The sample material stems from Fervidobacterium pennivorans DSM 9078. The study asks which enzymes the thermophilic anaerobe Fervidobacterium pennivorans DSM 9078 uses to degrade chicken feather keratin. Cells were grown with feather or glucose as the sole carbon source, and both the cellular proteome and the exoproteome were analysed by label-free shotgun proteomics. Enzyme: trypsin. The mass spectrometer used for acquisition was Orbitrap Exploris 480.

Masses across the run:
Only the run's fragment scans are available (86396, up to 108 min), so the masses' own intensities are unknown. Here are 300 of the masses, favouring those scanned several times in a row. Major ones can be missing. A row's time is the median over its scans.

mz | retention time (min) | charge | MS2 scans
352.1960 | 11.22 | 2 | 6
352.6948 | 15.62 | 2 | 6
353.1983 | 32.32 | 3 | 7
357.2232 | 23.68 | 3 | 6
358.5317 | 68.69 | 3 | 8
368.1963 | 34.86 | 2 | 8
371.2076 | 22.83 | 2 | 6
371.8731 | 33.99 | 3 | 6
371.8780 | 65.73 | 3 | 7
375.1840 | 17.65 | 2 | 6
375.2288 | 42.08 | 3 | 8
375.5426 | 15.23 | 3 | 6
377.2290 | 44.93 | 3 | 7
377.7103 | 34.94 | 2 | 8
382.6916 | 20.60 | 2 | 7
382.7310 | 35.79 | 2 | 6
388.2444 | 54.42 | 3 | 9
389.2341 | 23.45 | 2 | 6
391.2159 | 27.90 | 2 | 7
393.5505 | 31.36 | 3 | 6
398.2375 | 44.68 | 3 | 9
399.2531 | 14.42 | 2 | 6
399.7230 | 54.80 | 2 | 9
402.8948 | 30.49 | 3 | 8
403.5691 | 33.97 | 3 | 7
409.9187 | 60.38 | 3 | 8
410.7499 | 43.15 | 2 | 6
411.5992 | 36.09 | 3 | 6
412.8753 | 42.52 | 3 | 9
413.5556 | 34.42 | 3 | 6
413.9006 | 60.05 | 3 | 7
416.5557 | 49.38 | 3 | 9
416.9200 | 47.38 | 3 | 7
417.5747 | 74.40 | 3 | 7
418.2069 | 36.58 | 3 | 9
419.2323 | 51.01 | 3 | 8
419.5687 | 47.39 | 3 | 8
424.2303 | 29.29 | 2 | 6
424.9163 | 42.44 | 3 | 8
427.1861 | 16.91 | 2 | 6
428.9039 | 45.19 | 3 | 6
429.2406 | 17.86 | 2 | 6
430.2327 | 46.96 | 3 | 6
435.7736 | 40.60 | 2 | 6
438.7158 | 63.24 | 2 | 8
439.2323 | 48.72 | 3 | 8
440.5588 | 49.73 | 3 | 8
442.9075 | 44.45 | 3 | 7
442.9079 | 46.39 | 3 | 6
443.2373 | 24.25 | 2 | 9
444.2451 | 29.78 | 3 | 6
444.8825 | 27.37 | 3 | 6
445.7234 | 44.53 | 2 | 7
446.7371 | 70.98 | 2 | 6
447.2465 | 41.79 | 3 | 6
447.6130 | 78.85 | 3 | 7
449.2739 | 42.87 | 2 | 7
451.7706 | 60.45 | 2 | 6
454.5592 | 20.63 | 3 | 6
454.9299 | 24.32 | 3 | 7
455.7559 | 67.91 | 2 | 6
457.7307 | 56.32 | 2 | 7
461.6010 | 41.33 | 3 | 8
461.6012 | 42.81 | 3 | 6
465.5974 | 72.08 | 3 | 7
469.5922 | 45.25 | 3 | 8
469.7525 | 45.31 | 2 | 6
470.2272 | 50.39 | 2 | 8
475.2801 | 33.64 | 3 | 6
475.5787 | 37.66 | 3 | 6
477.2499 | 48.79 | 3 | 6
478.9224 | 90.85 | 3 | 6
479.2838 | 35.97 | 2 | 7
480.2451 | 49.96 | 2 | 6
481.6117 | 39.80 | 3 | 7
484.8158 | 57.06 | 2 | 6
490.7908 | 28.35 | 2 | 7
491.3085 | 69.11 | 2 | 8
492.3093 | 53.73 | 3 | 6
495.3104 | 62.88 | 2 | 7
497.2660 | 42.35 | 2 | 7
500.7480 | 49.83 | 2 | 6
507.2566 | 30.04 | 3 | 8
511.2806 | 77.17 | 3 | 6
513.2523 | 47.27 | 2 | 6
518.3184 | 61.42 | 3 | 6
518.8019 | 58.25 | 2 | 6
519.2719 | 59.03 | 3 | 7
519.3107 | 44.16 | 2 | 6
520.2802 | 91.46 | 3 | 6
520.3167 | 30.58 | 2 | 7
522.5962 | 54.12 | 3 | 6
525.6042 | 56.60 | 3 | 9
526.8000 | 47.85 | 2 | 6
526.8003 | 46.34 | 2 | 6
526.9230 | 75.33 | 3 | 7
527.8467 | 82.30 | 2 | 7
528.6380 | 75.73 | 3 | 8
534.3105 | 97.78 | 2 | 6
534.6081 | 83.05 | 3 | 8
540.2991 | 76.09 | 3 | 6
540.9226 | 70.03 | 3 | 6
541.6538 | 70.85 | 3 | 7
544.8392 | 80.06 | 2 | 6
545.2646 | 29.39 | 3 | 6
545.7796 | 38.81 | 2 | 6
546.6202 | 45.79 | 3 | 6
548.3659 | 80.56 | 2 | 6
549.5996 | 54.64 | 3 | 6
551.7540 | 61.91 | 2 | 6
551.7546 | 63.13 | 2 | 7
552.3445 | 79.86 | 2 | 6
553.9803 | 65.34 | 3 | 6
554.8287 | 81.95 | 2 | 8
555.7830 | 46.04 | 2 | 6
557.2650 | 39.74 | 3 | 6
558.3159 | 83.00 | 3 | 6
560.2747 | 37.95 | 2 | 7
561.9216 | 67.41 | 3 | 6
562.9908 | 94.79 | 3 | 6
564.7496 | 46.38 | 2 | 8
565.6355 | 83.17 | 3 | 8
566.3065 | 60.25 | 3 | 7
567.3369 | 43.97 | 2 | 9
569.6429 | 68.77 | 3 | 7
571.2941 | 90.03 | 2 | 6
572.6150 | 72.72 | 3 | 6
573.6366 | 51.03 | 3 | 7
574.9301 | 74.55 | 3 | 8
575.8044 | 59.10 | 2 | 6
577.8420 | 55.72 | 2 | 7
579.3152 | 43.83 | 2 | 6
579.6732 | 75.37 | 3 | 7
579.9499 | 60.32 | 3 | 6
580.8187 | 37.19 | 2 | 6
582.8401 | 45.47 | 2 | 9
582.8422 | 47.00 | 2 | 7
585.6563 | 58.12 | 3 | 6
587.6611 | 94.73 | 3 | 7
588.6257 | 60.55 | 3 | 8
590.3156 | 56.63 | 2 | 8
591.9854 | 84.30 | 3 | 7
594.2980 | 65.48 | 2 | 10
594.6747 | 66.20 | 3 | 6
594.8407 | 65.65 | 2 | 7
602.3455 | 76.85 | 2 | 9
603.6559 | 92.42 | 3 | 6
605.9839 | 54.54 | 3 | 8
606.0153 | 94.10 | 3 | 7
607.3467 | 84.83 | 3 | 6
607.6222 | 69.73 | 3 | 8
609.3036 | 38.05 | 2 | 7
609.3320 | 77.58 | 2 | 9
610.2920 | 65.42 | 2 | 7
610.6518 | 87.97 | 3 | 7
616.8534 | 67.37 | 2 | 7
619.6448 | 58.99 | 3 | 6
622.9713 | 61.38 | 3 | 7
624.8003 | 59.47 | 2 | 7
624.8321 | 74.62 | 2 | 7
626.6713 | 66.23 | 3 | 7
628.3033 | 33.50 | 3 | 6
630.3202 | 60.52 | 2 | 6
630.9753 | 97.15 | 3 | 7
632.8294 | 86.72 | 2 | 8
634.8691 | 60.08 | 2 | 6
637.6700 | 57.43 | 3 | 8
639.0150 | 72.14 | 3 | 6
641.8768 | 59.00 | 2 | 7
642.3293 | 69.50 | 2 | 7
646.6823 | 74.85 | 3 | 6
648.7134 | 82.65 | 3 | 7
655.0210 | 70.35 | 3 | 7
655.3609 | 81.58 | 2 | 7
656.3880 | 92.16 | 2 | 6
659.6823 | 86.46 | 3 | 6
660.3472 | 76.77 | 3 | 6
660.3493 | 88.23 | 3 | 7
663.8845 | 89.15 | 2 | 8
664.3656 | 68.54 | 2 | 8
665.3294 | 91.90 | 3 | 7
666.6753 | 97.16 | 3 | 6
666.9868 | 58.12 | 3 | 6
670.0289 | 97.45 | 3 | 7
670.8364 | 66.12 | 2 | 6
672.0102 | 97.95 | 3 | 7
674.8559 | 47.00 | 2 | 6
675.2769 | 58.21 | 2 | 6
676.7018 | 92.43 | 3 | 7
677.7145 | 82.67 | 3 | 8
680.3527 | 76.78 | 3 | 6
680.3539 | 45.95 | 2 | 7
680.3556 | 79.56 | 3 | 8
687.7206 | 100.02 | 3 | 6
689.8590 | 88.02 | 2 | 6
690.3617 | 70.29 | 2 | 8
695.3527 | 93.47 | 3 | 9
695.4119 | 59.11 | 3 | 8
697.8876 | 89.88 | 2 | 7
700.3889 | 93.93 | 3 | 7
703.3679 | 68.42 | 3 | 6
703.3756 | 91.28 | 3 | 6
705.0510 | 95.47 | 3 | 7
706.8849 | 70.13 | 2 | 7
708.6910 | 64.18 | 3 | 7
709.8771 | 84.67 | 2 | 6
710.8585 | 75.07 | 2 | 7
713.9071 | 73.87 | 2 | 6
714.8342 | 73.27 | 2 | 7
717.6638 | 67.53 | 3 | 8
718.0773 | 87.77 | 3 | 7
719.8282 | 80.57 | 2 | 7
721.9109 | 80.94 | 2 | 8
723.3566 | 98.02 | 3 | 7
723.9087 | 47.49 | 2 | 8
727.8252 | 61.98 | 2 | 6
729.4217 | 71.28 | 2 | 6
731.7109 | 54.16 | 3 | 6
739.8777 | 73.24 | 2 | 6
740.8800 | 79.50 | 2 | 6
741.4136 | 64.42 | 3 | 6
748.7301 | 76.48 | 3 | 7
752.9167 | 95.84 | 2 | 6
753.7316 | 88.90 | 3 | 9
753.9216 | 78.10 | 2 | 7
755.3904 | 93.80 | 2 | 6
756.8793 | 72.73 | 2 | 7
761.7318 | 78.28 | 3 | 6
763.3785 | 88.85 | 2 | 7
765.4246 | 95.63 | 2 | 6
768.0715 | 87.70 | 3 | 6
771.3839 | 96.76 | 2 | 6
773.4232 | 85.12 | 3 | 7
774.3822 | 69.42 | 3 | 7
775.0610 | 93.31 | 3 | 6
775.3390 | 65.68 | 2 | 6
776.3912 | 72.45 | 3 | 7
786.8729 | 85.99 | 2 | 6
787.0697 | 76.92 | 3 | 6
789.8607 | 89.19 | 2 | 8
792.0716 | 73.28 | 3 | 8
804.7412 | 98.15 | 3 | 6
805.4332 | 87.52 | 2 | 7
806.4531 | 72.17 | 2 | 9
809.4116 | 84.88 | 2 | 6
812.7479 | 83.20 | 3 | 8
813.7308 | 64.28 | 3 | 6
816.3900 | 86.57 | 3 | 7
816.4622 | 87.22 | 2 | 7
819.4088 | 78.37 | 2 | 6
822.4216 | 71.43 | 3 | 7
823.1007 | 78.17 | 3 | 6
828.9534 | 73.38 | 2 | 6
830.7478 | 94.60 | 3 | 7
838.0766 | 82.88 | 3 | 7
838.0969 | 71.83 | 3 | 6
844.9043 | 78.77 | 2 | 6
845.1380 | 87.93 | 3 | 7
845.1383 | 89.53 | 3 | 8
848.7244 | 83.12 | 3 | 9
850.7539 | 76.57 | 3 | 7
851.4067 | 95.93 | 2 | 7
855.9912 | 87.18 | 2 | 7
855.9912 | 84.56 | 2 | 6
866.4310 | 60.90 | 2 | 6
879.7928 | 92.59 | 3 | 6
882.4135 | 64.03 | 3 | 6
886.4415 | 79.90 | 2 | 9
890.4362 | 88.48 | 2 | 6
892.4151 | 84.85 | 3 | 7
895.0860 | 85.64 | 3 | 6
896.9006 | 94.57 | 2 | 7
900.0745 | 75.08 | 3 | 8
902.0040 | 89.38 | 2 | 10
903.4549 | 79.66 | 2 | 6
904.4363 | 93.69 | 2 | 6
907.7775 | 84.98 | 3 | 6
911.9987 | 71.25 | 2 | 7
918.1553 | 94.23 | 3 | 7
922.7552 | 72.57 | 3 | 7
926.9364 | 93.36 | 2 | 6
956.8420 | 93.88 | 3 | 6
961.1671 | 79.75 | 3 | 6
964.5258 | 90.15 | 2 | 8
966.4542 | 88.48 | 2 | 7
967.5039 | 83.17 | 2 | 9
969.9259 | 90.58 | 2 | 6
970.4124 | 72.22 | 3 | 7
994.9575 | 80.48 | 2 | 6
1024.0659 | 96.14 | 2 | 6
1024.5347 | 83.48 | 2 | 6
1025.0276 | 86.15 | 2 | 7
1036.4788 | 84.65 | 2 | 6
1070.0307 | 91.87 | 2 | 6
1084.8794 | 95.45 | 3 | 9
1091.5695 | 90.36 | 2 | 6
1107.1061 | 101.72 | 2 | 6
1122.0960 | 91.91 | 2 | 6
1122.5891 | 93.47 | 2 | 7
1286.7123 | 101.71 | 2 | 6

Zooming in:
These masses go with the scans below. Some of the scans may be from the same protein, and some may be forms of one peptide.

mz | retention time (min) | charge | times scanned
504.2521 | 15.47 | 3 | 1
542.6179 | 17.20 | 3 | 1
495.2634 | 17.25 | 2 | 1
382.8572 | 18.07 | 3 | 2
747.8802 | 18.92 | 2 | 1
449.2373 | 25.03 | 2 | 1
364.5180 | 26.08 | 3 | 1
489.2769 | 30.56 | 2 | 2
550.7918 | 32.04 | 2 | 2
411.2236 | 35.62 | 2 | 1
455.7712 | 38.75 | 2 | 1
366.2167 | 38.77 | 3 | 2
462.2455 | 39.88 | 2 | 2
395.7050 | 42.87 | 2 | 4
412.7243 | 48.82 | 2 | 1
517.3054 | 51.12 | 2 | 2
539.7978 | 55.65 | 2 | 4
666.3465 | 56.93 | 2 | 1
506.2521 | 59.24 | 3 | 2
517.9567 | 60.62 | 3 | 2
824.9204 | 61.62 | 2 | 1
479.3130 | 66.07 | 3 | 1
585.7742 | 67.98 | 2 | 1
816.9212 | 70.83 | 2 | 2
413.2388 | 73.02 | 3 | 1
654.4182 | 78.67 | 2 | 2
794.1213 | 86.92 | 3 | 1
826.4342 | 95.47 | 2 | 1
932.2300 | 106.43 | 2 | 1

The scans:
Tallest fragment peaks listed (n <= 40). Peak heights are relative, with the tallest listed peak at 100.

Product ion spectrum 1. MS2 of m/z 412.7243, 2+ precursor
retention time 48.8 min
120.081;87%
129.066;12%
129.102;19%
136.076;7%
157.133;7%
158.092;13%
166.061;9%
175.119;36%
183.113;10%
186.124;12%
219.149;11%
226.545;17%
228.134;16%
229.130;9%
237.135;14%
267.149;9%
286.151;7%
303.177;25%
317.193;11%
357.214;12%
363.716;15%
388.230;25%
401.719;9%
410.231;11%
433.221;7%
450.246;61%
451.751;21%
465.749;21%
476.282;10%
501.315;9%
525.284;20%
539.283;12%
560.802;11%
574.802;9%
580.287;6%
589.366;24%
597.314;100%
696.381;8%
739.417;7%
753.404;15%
Peak assignments:
120.081 → immonium F
129.066 → b_2
158.092 → y_1-NH3
175.119 → y_1
228.134 → b_3
229.130 → y_2-NH3
286.151 → y_3-NH3
303.177 → y_3
433.221 → y_4-NH3
450.246 → y_4
580.287 → y_5-NH3
597.314 → y_5
696.381 → y_6
753.404 → y_7
Proposed sequence: AGVFFGAR
Match confidence: 99%
Source protein: Na+/melibiose symporter-like transporter (Ferpe_1766, H9UE76)

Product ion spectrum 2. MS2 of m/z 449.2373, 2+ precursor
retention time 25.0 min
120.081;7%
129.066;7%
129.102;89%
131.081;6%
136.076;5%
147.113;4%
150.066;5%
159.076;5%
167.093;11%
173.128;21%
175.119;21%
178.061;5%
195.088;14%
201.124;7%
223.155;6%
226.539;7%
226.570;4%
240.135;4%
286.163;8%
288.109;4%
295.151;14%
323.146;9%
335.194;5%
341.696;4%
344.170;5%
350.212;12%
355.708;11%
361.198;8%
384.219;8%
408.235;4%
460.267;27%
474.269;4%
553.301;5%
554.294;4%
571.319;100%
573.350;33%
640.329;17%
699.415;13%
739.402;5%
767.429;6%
Peak assignments:
120.081 → immonium F
129.102 → y_1-H2O
131.081 → a_2
147.113 → y_1
159.076 → b_2
240.135 → b_3-H2O
335.194 → y_3
361.198 → y_7-H2O++
553.301 → y_5
640.329 → y_6
739.402 → y_7
Proposed sequence: GTVSAFSTK
Match confidence: 90%
Source protein: NAD(FAD)-dependent dehydrogenase (Ferpe_0559, H9UB01)
Probably mixed in: GAGHIVWR, 2+, precursor 448.25. Ions: b_2 129.066, y_1 175.119, b_4 323.146, y_3 460.267, y_4 573.350, y_6 767.429

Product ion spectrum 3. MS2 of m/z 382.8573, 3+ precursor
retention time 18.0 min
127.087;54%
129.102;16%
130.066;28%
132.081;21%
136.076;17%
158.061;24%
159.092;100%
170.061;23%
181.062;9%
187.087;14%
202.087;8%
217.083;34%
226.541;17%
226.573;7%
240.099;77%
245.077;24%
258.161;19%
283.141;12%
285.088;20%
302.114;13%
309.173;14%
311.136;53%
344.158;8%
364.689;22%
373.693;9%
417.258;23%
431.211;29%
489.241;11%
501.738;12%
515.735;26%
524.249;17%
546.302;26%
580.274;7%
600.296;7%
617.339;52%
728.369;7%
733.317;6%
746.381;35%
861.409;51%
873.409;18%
Peak assignments:
129.102 → y_1-H2O
159.092 → immonium W
217.083 → int DE-CO
245.077 → int DE
258.161 → a_2
302.114 → int WD
309.173 → y_5++
364.689 → y_6-H2O++
373.693 → y_6++
417.258 → y_3
431.211 → y_7++
515.735 → y_8-NH3++
524.249 → y_8++
546.302 → y_4
617.339 → y_5
728.369 → y_6-H2O
746.381 → y_6
861.409 → y_7
Proposed sequence: VWDEAENRK
Match confidence: 99%
Source protein: Ornithine carbamoyltransferase (argF, H9UC34)

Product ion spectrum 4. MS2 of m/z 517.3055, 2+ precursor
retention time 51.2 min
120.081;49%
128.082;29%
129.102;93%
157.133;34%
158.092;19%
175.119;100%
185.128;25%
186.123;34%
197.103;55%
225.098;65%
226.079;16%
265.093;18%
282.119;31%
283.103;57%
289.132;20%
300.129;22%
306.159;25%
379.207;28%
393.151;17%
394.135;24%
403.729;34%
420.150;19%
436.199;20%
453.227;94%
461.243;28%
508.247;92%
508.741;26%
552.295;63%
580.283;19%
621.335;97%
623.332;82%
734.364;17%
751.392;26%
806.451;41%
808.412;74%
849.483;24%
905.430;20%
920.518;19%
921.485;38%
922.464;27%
Peak assignments:
129.102 → y_1-H2O
157.133 → a_2
185.128 → b_2
849.483 → y_8
920.518 → y_9
Proposed sequence: IAAANLYGIK
Match confidence: 60%
Source protein: NAD(FAD)-dependent dehydrogenase (Ferpe_0559, H9UB01), if the peptide is right

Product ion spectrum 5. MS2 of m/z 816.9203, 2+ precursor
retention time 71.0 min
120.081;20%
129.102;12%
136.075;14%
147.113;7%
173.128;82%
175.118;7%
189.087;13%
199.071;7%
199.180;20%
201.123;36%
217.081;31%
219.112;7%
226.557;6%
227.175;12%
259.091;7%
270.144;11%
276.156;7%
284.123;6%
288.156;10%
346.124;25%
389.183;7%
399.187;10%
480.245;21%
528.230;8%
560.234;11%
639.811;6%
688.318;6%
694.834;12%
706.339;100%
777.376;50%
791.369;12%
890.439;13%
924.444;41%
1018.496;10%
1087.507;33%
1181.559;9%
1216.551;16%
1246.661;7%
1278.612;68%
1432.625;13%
Peak assignments:
136.075 → immonium Y
175.118 → y_1
199.180 → a_2
227.175 → b_2
389.183 → int QPY
639.811 → y_10++
694.834 → y_11-H2O++
791.369 → y_6
890.439 → y_7
1018.496 → y_8
1181.559 → y_9
1278.612 → y_10
Proposed sequence: LLQPYQVNEELMR
Match confidence: 99%
Source protein: Ornithine carbamoyltransferase (argF, H9UC34)

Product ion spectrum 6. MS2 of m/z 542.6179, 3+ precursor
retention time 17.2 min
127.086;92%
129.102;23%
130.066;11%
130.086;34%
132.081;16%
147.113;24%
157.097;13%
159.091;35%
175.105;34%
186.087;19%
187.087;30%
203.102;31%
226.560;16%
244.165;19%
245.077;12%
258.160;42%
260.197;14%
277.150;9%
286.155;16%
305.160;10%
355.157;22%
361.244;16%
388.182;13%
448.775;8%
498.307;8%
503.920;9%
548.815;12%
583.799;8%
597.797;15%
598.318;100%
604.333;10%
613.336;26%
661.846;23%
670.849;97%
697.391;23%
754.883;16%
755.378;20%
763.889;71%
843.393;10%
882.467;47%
Relative to scan 3, this peptide measures about 479.28 Da heavier. Shifted by that mass, divided by the ion's charge: that scan's y_5++ to 548.815 (y_9++ here), y_6++ to 613.336 (y_10++ here), y_7++ to 670.849 (y_11++ here), y_8++ to 763.889 (y_12++ here).
Peak assignments:
129.102 → y_1-H2O
130.086 → y_1-NH3
147.113 → y_1
159.091 → immonium W
245.077 → int DE
258.160 → a_2
260.197 → y_2
286.155 → b_2
361.244 → y_3
448.775 → y_7++
498.307 → y_4
548.815 → y_9++
604.333 → y_10-H2O++
613.336 → y_10++
661.846 → y_11-H2O++
670.849 → y_11++
754.883 → y_12-H2O++
755.378 → y_12-NH3++
763.889 → y_12++
Proposed sequence: VWDEAENRKHTIK
Match confidence: 99%
Source protein: Ornithine carbamoyltransferase (argF, H9UC34)

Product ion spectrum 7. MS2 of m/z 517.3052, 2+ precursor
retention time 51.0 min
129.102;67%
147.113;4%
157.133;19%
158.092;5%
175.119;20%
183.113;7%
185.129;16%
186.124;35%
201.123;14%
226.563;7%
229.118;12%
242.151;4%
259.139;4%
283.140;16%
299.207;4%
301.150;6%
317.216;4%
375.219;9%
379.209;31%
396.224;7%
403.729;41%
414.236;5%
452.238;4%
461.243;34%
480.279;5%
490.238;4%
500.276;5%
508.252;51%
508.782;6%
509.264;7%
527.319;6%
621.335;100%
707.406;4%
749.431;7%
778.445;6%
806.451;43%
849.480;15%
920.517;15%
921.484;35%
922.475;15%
Peak assignments:
129.102 → y_1-H2O
147.113 → y_1
157.133 → a_2
185.129 → b_2
299.207 → y_3-H2O
317.216 → y_3
480.279 → y_4
707.406 → y_6
778.445 → y_7
849.480 → y_8
920.517 → y_9
Proposed sequence: IAAANLYGIK
Match confidence: 90%
Source protein: NAD(FAD)-dependent dehydrogenase (Ferpe_0559, H9UB01)

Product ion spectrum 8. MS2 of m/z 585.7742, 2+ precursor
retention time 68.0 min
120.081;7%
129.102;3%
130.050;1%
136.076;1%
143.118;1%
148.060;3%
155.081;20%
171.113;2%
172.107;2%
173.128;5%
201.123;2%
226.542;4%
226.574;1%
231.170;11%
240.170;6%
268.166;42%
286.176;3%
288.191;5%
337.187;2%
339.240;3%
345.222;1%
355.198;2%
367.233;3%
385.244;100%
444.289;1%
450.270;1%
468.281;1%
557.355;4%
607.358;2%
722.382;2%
Peak assignments:
120.081 → immonium F
136.076 → immonium Y
345.222 → y_3
444.289 → y_4
607.358 → y_5
722.382 → y_6
Proposed sequence: EDGFDYVIGR
Match confidence: 90%
Source protein: NAD(FAD)-dependent dehydrogenase (Ferpe_0559, H9UB01)

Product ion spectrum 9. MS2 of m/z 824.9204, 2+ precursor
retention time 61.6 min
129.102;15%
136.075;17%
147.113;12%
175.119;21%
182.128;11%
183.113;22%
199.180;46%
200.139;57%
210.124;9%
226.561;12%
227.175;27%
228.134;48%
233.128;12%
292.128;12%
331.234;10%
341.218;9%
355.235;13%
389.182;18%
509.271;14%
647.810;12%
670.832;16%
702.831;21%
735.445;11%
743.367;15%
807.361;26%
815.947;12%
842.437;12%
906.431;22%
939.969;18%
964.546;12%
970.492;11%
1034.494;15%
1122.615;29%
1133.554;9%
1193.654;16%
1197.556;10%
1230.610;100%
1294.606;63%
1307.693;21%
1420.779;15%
Compared with scan 5, the neutral mass is about 16.00 Da heavier. The peaks in common include scan 5's b_2 and y_1. Shifted by that mass: that scan's y_6 to 807.361, y_7 to 906.431, y_8 to 1034.494, y_9 to 1197.556, y_10 to 1294.606.
Peak assignments:
136.075 → immonium Y
175.119 → y_1
199.180 → a_2
227.175 → b_2
355.235 → b_3
389.182 → int QPY
647.810 → y_10++
702.831 → y_11-H2O++
743.367 → y_6-CH4SO
807.361 → y_6
842.437 → y_7-CH4SO
906.431 → y_7
970.492 → y_8-CH4SO
1034.494 → y_8
1133.554 → y_9-CH4SO
1197.556 → y_9
1230.610 → y_10-CH4SO
1294.606 → y_10
Proposed sequence: LLQPYQVNEELM(+15.99)R
Match confidence: 99%
Source protein: Ornithine carbamoyltransferase (argF, H9UC34)

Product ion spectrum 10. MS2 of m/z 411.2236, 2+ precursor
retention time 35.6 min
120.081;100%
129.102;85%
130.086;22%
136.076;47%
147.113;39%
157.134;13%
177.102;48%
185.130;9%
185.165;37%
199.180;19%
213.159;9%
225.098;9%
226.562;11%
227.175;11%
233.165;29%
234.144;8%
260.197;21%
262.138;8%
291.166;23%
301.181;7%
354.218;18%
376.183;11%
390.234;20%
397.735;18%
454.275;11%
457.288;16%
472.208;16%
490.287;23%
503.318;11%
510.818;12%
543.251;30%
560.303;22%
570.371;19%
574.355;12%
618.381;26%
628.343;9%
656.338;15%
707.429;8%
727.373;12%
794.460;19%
Peak assignments: no assignments
Proposed sequence: no reliable match

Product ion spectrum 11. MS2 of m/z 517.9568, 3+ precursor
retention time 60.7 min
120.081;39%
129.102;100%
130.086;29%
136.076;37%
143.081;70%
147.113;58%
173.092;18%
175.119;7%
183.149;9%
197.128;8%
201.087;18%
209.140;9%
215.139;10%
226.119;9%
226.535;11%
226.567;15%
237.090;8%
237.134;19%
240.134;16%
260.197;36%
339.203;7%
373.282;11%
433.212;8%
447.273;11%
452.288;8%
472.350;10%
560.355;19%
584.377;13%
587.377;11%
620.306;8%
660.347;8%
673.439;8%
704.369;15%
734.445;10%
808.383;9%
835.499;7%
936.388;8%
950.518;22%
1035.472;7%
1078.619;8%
Peak assignments:
129.102 → y_1-H2O
130.086 → y_1-NH3
147.113 → y_1
209.140 → a_2
237.134 → b_2
447.273 → b_4
560.355 → b_5
620.306 → y_6
673.439 → b_6
808.383 → y_8
Proposed sequence: HVPILLASTAAMEAK
Match confidence: 99%
Source protein: NAD(FAD)-dependent dehydrogenase (Ferpe_0559, H9UB01)

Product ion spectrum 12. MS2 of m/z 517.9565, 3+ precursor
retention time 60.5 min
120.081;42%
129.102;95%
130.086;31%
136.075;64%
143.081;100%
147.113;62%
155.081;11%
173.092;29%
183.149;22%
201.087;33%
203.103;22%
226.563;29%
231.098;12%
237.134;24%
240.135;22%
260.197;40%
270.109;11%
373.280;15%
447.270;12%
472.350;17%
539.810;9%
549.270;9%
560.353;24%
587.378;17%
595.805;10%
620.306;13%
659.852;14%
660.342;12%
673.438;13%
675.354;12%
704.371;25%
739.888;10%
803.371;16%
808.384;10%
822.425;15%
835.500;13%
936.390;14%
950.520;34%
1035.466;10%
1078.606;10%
The same precursor as scan 11 and at about the same time. Shared peaks include scan 11's b_2, b_4, b_5, b_6, y_1, y_6 and y_8.
Peak assignments:
129.102 → y_1-H2O
130.086 → y_1-NH3
147.113 → y_1
237.134 → b_2
447.270 → b_4
549.270 → y_5
560.353 → b_5
620.306 → y_6
673.438 → b_6
808.384 → y_8
Proposed sequence: HVPILLASTAAMEAK
Match confidence: 99%
Source protein: NAD(FAD)-dependent dehydrogenase (Ferpe_0559, H9UB01)

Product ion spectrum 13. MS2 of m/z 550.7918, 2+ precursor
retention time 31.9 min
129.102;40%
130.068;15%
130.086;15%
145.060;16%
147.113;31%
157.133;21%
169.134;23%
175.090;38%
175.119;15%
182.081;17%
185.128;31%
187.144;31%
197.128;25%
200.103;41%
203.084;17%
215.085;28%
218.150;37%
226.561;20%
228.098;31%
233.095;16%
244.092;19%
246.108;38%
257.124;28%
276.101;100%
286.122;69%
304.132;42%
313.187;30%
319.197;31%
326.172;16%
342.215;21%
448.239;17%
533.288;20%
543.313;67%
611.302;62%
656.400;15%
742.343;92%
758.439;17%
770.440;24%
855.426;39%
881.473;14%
Peak assignments:
129.102 → y_1-H2O
130.086 → y_1-NH3
147.113 → y_1
175.090 → a_2
203.084 → b_2
218.150 → y_2
326.172 → int PVE
543.313 → y_5
656.400 → y_6
770.440 → y_7
881.473 → y_8-NH3
Proposed sequence: MAQNLPVEAK
Match confidence: 99%
Source protein: Prepilin-type N-terminal cleavage/methylation domain-containing protein (Ferpe_1224, H9UCR9)
Probably mixed in: SGTLMYETAK, 2+, precursor 550.77. Ions: b_2 145.060, b_3 246.108, y_3 319.197, y_4 448.239, y_5 611.302, y_6 742.343, y_7 855.426

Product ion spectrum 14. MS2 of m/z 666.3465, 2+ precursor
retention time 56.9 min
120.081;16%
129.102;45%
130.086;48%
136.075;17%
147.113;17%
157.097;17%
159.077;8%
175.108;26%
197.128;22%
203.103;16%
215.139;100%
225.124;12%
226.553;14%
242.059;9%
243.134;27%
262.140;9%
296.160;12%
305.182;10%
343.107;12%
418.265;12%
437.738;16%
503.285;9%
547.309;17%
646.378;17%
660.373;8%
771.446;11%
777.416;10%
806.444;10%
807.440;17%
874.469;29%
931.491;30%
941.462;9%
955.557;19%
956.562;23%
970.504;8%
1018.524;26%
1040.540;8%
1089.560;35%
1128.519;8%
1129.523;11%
Peak assignments:
129.102 → y_1-H2O
130.086 → y_1-NH3
147.113 → y_1
159.077 → int AS
215.139 → a_2
225.124 → b_2-H2O
243.134 → b_2
296.160 → b_3-H2O
305.182 → y_3
418.265 → y_4
437.738 → y_8++
547.309 → y_5
646.378 → y_6
777.416 → y_7
874.469 → y_8
931.491 → y_9
1018.524 → y_10
1089.560 → y_11
Proposed sequence: EIASGPMVELSAK
Match confidence: 99%
Source protein: Formate hydrogenlyase subunit 4 (Ferpe_2014, H9UEW8)

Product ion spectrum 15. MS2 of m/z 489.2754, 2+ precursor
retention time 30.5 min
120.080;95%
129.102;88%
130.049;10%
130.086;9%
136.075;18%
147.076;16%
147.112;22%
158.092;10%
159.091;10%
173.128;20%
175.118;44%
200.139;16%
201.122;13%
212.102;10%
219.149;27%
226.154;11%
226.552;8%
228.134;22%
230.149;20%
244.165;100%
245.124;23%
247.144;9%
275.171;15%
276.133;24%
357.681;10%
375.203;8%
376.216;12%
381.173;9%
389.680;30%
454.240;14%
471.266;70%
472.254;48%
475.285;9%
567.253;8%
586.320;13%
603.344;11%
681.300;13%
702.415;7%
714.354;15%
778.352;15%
Peak assignments: no assignments
Proposed sequence: no peptide assigned

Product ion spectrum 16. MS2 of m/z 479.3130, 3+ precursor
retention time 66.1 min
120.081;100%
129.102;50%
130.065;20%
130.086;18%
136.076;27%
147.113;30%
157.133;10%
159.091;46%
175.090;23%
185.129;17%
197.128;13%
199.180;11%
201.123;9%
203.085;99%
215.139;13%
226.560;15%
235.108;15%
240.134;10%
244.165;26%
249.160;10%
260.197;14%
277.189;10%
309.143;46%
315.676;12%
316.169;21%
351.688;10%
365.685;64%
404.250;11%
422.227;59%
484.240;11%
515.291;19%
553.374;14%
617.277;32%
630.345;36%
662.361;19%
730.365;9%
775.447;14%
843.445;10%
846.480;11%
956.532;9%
Peak assignments:
129.102 → y_1-H2O
130.086 → y_1-NH3
147.113 → y_1
244.165 → y_2
277.189 → y_5++
553.374 → y_5
Proposed sequence: KLVLATGSLPVIPK
Match confidence: 60%
Source protein: NAD(FAD)-dependent dehydrogenase (Ferpe_0559, H9UB01), if the peptide is right

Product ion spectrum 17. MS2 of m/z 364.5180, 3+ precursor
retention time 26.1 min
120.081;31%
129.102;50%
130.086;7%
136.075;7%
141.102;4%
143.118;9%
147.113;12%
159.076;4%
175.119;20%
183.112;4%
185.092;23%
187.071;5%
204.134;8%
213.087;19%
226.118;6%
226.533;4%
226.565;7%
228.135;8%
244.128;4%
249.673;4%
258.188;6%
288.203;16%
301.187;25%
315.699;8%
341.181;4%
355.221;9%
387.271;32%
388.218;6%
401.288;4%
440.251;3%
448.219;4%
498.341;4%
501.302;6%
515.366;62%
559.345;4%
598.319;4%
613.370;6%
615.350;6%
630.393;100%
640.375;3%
Peak assignments:
129.102 → y_1-H2O
130.086 → y_1-NH3
147.113 → y_1
244.128 → y_2-H2O
448.219 → y_3
Proposed sequence: SGEEIKWDK
Match confidence: 45%
Source protein: NAD(FAD)-dependent dehydrogenase (Ferpe_0559, H9UB01), if the peptide is right

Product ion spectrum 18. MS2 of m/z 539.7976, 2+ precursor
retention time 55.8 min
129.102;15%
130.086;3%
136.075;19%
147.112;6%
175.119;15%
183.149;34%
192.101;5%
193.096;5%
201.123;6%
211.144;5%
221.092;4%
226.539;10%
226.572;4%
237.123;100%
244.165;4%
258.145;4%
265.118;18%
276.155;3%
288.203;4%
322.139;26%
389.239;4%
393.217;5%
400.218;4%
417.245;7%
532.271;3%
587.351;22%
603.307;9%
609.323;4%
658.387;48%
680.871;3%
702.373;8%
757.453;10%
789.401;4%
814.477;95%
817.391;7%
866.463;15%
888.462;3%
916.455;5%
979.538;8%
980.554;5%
Peak assignments:
136.075 → immonium Y
175.119 → y_1
193.096 → int YG-CO
221.092 → int YG
237.123 → a_2
265.118 → b_2
322.139 → b_3
400.218 → y_3-NH3
417.245 → y_3
587.351 → y_5
658.387 → y_6
757.453 → y_7
814.477 → y_8
Proposed sequence: TYGVAGIIER
Match confidence: 99%
Source protein: NAD(FAD)-dependent dehydrogenase (Ferpe_0559, H9UB01)
Probably mixed in: AGEAGRGFAVVADEIR, 3+, precursor 539.95. Ions: y_2 288.203, y_4 532.271, y_5 603.307, y_6 702.373, b_9 817.391

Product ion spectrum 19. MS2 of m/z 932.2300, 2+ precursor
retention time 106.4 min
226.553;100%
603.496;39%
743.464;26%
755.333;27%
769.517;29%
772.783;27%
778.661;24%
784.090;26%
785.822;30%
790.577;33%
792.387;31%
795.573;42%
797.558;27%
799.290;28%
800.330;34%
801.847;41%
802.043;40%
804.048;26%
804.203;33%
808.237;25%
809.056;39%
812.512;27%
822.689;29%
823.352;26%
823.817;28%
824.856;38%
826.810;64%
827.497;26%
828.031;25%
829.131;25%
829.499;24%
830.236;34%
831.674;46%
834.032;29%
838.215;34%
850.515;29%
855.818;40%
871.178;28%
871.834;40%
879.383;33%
Peak assignments: no assignments
Proposed sequence: no peptide assigned

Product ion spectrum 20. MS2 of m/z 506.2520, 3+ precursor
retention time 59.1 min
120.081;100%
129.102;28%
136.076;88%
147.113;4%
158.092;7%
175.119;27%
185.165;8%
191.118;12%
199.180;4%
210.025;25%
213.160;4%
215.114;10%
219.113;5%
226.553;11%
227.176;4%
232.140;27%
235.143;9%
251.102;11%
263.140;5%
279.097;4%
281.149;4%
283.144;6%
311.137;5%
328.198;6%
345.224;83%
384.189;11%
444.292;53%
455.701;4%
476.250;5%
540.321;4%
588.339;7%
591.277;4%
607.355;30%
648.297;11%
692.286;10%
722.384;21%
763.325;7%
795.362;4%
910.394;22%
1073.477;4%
Against scan 8, this peptide measures about 346.20 Da heavier. The peaks in common include that scan's y_3, y_4, y_5 and y_6.
Peak assignments:
120.081 → immonium F
136.076 → immonium Y
158.092 → y_1-NH3
175.119 → y_1
185.165 → int VI-CO
191.118 → a_2
213.160 → int VI
215.114 → y_2-NH3
219.113 → b_2
232.140 → y_2
235.143 → int YV-CO
251.102 → int DY-CO
263.140 → int YV
279.097 → int DY
328.198 → y_3-NH3
345.224 → y_3
444.292 → y_4
455.701 → b_8++
476.250 → b_4
591.277 → b_5
607.355 → y_5
648.297 → b_6
722.384 → y_6
795.362 → b_7
910.394 → b_8
Proposed sequence: FAKEDGFDYVIGR
Match confidence: 99%
Source protein: NAD(FAD)-dependent dehydrogenase (Ferpe_0559, H9UB01)

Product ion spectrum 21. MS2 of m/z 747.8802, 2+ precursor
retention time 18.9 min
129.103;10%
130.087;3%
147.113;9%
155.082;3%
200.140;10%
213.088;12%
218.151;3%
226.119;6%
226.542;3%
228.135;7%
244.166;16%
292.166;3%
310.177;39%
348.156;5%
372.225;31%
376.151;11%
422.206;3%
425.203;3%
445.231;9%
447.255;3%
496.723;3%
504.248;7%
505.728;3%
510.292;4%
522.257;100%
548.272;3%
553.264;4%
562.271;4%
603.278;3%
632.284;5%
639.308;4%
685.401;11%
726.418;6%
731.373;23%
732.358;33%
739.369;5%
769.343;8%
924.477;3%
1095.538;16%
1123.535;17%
Peak assignments:
129.103 → y_1-H2O
130.087 → y_1-NH3
147.113 → y_1
200.140 → y_2-H2O
218.151 → y_2
226.119 → int PGA
372.225 → y_4
496.723 → b_10-H2O++
505.728 → b_10++
510.292 → y_10++
553.264 → b_11-H2O++
562.271 → b_11++
632.284 → b_6
639.308 → b_13++
726.418 → y_8
739.369 → precursor-NH3++
769.343 → b_7
1095.538 → a_11
1123.535 → b_11
Proposed sequence: AASMDRHPGSLPGAK
Match confidence: 99%
Source protein: NAD(FAD)-dependent dehydrogenase (Ferpe_0559, H9UB01)

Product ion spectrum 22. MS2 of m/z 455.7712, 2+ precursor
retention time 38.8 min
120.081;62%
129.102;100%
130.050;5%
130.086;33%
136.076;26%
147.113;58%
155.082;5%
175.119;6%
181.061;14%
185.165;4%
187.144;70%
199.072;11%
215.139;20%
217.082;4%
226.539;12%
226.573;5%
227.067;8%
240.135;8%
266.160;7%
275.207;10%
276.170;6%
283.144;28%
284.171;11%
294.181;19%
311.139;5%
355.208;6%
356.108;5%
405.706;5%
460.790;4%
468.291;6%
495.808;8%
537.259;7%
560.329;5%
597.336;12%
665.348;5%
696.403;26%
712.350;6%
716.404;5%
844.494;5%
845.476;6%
Peak assignments:
129.102 → y_1-H2O
130.086 → y_1-NH3
147.113 → y_1
187.144 → a_2
215.139 → b_2
266.160 → y_2-H2O
284.171 → y_2
355.208 → y_3
468.291 → y_4
597.336 → y_5
696.403 → y_6
Proposed sequence: TLVEIAHK
Match confidence: 99%
Source protein: NAD(FAD)-dependent dehydrogenase (Ferpe_0559, H9UB01)

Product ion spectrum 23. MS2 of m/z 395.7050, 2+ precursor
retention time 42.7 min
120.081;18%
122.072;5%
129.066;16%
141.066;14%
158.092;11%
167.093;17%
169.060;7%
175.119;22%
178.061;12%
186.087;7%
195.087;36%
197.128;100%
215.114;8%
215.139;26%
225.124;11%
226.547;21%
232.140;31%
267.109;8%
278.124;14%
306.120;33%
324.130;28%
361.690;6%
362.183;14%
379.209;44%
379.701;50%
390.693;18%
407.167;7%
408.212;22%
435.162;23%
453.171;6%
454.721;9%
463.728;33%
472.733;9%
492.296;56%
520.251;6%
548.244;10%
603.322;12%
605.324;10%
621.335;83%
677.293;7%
Peak assignments: no assignments
Proposed sequence: no peptide assigned

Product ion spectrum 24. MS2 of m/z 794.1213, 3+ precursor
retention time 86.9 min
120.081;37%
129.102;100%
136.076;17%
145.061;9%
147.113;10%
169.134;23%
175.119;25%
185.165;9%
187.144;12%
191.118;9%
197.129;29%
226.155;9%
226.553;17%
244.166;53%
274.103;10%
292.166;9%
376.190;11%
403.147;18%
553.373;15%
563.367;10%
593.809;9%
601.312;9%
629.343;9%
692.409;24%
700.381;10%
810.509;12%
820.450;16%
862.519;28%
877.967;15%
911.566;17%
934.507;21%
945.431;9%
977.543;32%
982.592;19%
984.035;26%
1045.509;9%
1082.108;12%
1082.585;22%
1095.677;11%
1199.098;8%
Peak assignments:
129.102 → y_1-H2O
145.061 → b_2
147.113 → y_1
226.155 → y_2-H2O
244.166 → y_2
274.103 → b_3
403.147 → b_4
553.373 → y_5
593.809 → b_10++
810.509 → y_8
945.431 → b_8
982.592 → y_10
1095.677 → y_11
Proposed sequence: SGEEIKWDKLVLATGSLPVIPK
Match confidence: 99%
Source protein: NAD(FAD)-dependent dehydrogenase (Ferpe_0559, H9UB01)

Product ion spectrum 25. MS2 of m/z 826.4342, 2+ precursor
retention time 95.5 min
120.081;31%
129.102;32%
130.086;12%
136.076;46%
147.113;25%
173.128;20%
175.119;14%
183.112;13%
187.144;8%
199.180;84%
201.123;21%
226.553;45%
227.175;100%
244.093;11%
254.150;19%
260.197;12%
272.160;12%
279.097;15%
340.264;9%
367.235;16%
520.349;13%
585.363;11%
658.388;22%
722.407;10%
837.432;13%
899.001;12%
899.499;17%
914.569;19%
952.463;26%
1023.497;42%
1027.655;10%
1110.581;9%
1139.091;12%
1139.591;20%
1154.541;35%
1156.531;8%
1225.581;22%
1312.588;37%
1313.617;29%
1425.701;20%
Peak assignments:
120.081 → immonium F
129.102 → y_1-H2O
130.086 → y_1-NH3
147.113 → y_1
173.128 → int LS-CO
183.112 → int LS-H2O
199.180 → a_2
201.123 → int LS
227.175 → b_2
254.150 → int LSA-H2O
260.197 → y_2
272.160 → int LSA
520.349 → y_4
722.407 → y_6
837.432 → y_7
952.463 → y_8
1023.497 → y_9
1154.541 → y_10
1225.581 → y_11
1425.701 → y_13
Proposed sequence: ILLSAMADDSDFILK
Match confidence: 99%
Source protein: RNA-binding protein KhpA (khpA, H9UBZ1)

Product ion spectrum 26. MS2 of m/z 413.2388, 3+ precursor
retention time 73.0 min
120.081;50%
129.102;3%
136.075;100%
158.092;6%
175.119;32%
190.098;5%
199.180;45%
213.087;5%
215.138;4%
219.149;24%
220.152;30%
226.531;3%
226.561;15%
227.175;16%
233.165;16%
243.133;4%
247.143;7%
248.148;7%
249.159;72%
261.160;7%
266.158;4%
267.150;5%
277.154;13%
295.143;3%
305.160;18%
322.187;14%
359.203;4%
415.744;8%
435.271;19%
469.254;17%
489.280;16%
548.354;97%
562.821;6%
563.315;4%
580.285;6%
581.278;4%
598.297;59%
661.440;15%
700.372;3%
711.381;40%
Peak assignments:
120.081 → immonium F
158.092 → y_1-NH3
175.119 → y_1
233.165 → a_2
261.160 → b_2
359.203 → y_6++
415.744 → y_7++
489.280 → y_8++
700.372 → y_6-NH3
Proposed sequence: LFFLLSDARR
Match confidence: 99%
Source protein: Prepilin-type N-terminal cleavage/methylation domain-containing protein (Ferpe_1224, H9UCR9)

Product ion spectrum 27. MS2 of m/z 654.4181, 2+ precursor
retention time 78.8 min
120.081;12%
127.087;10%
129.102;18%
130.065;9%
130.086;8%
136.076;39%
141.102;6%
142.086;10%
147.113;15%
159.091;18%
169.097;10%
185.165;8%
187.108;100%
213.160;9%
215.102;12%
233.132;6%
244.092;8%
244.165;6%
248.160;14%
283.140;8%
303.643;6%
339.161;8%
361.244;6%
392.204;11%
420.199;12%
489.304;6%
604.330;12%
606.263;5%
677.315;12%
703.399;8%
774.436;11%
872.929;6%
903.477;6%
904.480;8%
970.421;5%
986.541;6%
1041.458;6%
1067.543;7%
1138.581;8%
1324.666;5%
Peak assignments:
129.102 → y_1-H2O
130.086 → y_1-NH3
147.113 → y_1
185.165 → a_2
213.160 → b_2
244.165 → y_2
Proposed sequence: LVLATGSLPVIPK
Match confidence: 90%
Source protein: NAD(FAD)-dependent dehydrogenase (Ferpe_0559, H9UB01)
Probably mixed in: DVPANHWAYEAVDQLTK, 3+, precursor 652.99. Ions: b_2 215.102, y_2 248.160, y_3 361.244, y_4 489.304, y_5 604.330, y_6 703.399, y_7 774.436, y_8 903.477

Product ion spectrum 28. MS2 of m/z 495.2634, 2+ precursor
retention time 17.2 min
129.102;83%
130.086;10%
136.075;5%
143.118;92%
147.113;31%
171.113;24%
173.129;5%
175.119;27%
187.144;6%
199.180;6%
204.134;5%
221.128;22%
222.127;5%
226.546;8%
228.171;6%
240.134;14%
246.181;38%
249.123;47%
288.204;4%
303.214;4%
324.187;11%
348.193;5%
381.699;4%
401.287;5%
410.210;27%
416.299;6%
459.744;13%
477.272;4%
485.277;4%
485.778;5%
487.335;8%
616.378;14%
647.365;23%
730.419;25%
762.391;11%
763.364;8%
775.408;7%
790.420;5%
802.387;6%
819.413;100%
Peak assignments:
143.118 → a_2
171.113 → b_2
175.119 → y_1
303.214 → y_2
324.187 → y_5++
381.699 → y_6++
410.210 → y_7++
416.299 → y_3
459.744 → y_8++
487.335 → y_4
647.365 → y_5
762.391 → y_6
802.387 → y_7-NH3
819.413 → y_7
Proposed sequence: AVGDC(+57.02)ALKR
Match confidence: 99%
Source protein: NAD(FAD)-dependent dehydrogenase (Ferpe_0559, H9UB01)

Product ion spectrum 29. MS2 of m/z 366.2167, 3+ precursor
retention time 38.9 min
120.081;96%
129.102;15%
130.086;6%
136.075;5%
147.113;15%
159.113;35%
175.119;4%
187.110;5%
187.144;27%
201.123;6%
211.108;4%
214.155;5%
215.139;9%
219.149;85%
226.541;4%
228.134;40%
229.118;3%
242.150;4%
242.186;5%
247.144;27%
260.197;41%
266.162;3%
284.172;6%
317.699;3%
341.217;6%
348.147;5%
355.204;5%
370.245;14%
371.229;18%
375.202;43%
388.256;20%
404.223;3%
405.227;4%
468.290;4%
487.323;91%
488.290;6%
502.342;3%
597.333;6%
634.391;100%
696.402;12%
Against scan 22, the neutral mass is about 186.10 Da heavier. Shared peaks include scan 22's y_1, y_2, y_3, y_4, y_5 and y_6.
Peak assignments:
129.102 → y_1-H2O
130.086 → y_1-NH3
147.113 → y_1
159.113 → a_2
187.110 → b_2
266.162 → y_2-H2O
284.172 → y_2
355.204 → y_3
468.290 → y_4
597.333 → y_5
696.402 → y_6
Proposed sequence: SVTLVEIAHK
Match confidence: 90%
Source protein: NAD(FAD)-dependent dehydrogenase (Ferpe_0559, H9UB01)

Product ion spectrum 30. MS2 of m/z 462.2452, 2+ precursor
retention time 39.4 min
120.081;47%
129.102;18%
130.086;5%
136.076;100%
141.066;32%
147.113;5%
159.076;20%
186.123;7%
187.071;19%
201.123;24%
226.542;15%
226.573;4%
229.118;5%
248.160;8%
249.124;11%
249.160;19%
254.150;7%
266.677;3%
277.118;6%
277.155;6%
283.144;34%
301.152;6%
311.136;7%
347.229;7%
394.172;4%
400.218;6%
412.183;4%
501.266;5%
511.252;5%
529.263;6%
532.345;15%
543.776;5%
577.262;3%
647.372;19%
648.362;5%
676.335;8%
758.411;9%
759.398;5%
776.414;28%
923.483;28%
Peak assignments:
120.081 → immonium F
129.102 → y_1-H2O
130.086 → y_1-NH3
147.113 → y_1
248.160 → y_2
249.124 → a_2
277.118 → b_2
301.152 → int SVN
347.229 → y_3
400.218 → int SVNV
577.262 → b_5
647.372 → y_6
676.335 → b_6
923.483 → precursor
Proposed sequence: EFSVNVTK
Match confidence: 90%
Alternative assignments: FESVNVTK [5%]
Two adjacent residues could be the other way round.
Source protein: Prepilin-type N-terminal cleavage/methylation domain-containing protein (ENT78_00075, A0A7V4KB14)

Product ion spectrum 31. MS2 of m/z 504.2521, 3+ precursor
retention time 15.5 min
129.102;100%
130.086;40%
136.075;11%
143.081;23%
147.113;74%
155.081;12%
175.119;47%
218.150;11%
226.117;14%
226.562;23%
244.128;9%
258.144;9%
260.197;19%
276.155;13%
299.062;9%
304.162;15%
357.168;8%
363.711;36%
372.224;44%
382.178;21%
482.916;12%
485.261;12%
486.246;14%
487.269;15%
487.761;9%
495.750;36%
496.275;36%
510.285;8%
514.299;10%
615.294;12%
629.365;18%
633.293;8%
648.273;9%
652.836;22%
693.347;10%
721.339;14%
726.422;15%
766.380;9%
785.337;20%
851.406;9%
Compared with scan 21, the neutral mass is about 15.99 Da heavier. The peaks in common include scan 21's y_1, y_2, y_4, y_8 and y_10++. Shifted by that mass: scan 21's b_6 to 648.273, b_7 to 785.337.
Peak assignments:
129.102 → y_1-H2O
130.086 → y_1-NH3
143.081 → b_2
147.113 → y_1
218.150 → y_2
226.117 → int PGA
258.144 → y_3-NH3
363.711 → y_8++
372.224 → y_4
510.285 → y_10++
629.365 → y_7
648.273 → b_6
721.339 → b_7-CH4SO
726.422 → y_8
785.337 → b_7
Proposed sequence: AASM(+15.99)DRHPGSLPGAK
Match confidence: 99%
Source protein: NAD(FAD)-dependent dehydrogenase (Ferpe_0559, H9UB01)

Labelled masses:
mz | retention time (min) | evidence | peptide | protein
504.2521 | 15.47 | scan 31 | AASM(+15.99)DRHPGSLPGAK | NAD(FAD)-dependent dehydrogenase (H9UB01)
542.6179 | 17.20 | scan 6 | VWDEAENRKHTIK | argF
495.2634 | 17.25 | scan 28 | AVGDC(+57.02)ALKR | NAD(FAD)-dependent dehydrogenase (H9UB01)
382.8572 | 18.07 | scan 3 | VWDEAENRK | argF
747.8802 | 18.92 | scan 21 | AASMDRHPGSLPGAK | NAD(FAD)-dependent dehydrogenase (H9UB01)
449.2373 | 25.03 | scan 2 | GTVSAFSTK | NAD(FAD)-dependent dehydrogenase (H9UB01)
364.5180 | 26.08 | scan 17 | SGEEIKWDK (only a guess) | NAD(FAD)-dependent dehydrogenase (H9UB01), if the peptide is right
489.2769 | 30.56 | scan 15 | not assigned | -
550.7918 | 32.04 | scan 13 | MAQNLPVEAK | Prepilin-type N-terminal cleavage/methylation domain-containing protein (H9UCR9)
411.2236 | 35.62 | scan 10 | not assigned | -
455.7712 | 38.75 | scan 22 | TLVEIAHK | NAD(FAD)-dependent dehydrogenase (H9UB01)
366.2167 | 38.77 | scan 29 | SVTLVEIAHK | NAD(FAD)-dependent dehydrogenase (H9UB01)
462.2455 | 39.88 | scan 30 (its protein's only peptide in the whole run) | EFSVNVTK | Prepilin-type N-terminal cleavage/methylation domain-containing protein (A0A7V4KB14) (rests on one peptide)
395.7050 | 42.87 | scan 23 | not assigned | -
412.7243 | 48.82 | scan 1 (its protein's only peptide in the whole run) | AGVFFGAR | Na+/melibiose symporter-like transporter (H9UE76) (rests on one peptide)
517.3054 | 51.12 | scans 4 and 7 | IAAANLYGIK | NAD(FAD)-dependent dehydrogenase (H9UB01)
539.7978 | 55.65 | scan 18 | TYGVAGIIER | NAD(FAD)-dependent dehydrogenase (H9UB01)
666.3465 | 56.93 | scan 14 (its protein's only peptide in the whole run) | EIASGPMVELSAK | Formate hydrogenlyase subunit 4 (H9UEW8) (rests on one peptide)
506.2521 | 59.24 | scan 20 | FAKEDGFDYVIGR | NAD(FAD)-dependent dehydrogenase (H9UB01)
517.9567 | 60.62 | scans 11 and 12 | HVPILLASTAAMEAK | NAD(FAD)-dependent dehydrogenase (H9UB01)
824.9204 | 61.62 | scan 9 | LLQPYQVNEELM(+15.99)R | argF
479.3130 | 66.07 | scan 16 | KLVLATGSLPVIPK (uncertain) | NAD(FAD)-dependent dehydrogenase (H9UB01), if the peptide is right
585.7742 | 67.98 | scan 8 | EDGFDYVIGR | NAD(FAD)-dependent dehydrogenase (H9UB01)
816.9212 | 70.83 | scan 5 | LLQPYQVNEELMR | argF
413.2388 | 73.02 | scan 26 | LFFLLSDARR | Prepilin-type N-terminal cleavage/methylation domain-containing protein (H9UCR9)
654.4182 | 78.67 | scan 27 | LVLATGSLPVIPK | NAD(FAD)-dependent dehydrogenase (H9UB01)
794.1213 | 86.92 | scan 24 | SGEEIKWDKLVLATGSLPVIPK | NAD(FAD)-dependent dehydrogenase (H9UB01)
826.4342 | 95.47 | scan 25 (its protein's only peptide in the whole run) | ILLSAMADDSDFILK | khpA (rests on one peptide)
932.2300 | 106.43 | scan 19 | not assigned | -

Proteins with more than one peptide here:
- Scans 2, 7, 8, 11, 12, 18, 20, 21, 22, 24, 27, 28, 29 and 31: 12 peptides of NAD(FAD)-dependent dehydrogenase (Ferpe_0559, H9UB01). These scans cover residues 92-113, 168-177, 274-282, 289-313, 320-328 and 333-370 of its 451 residues. Scans 4, 16 and 17 may belong here too.
- Scans 3, 5, 6 and 9: 3 peptides of Ornithine carbamoyltransferase (argF, H9UC34). These scans cover residues 248-260 and 293-305 of its 313 residues.
- Scans 13 and 26: 2 peptides of Prepilin-type N-terminal cleavage/methylation domain-containing protein (Ferpe_1224, H9UCR9). These scans cover residues 35-44 and 52-61 of its 173 residues.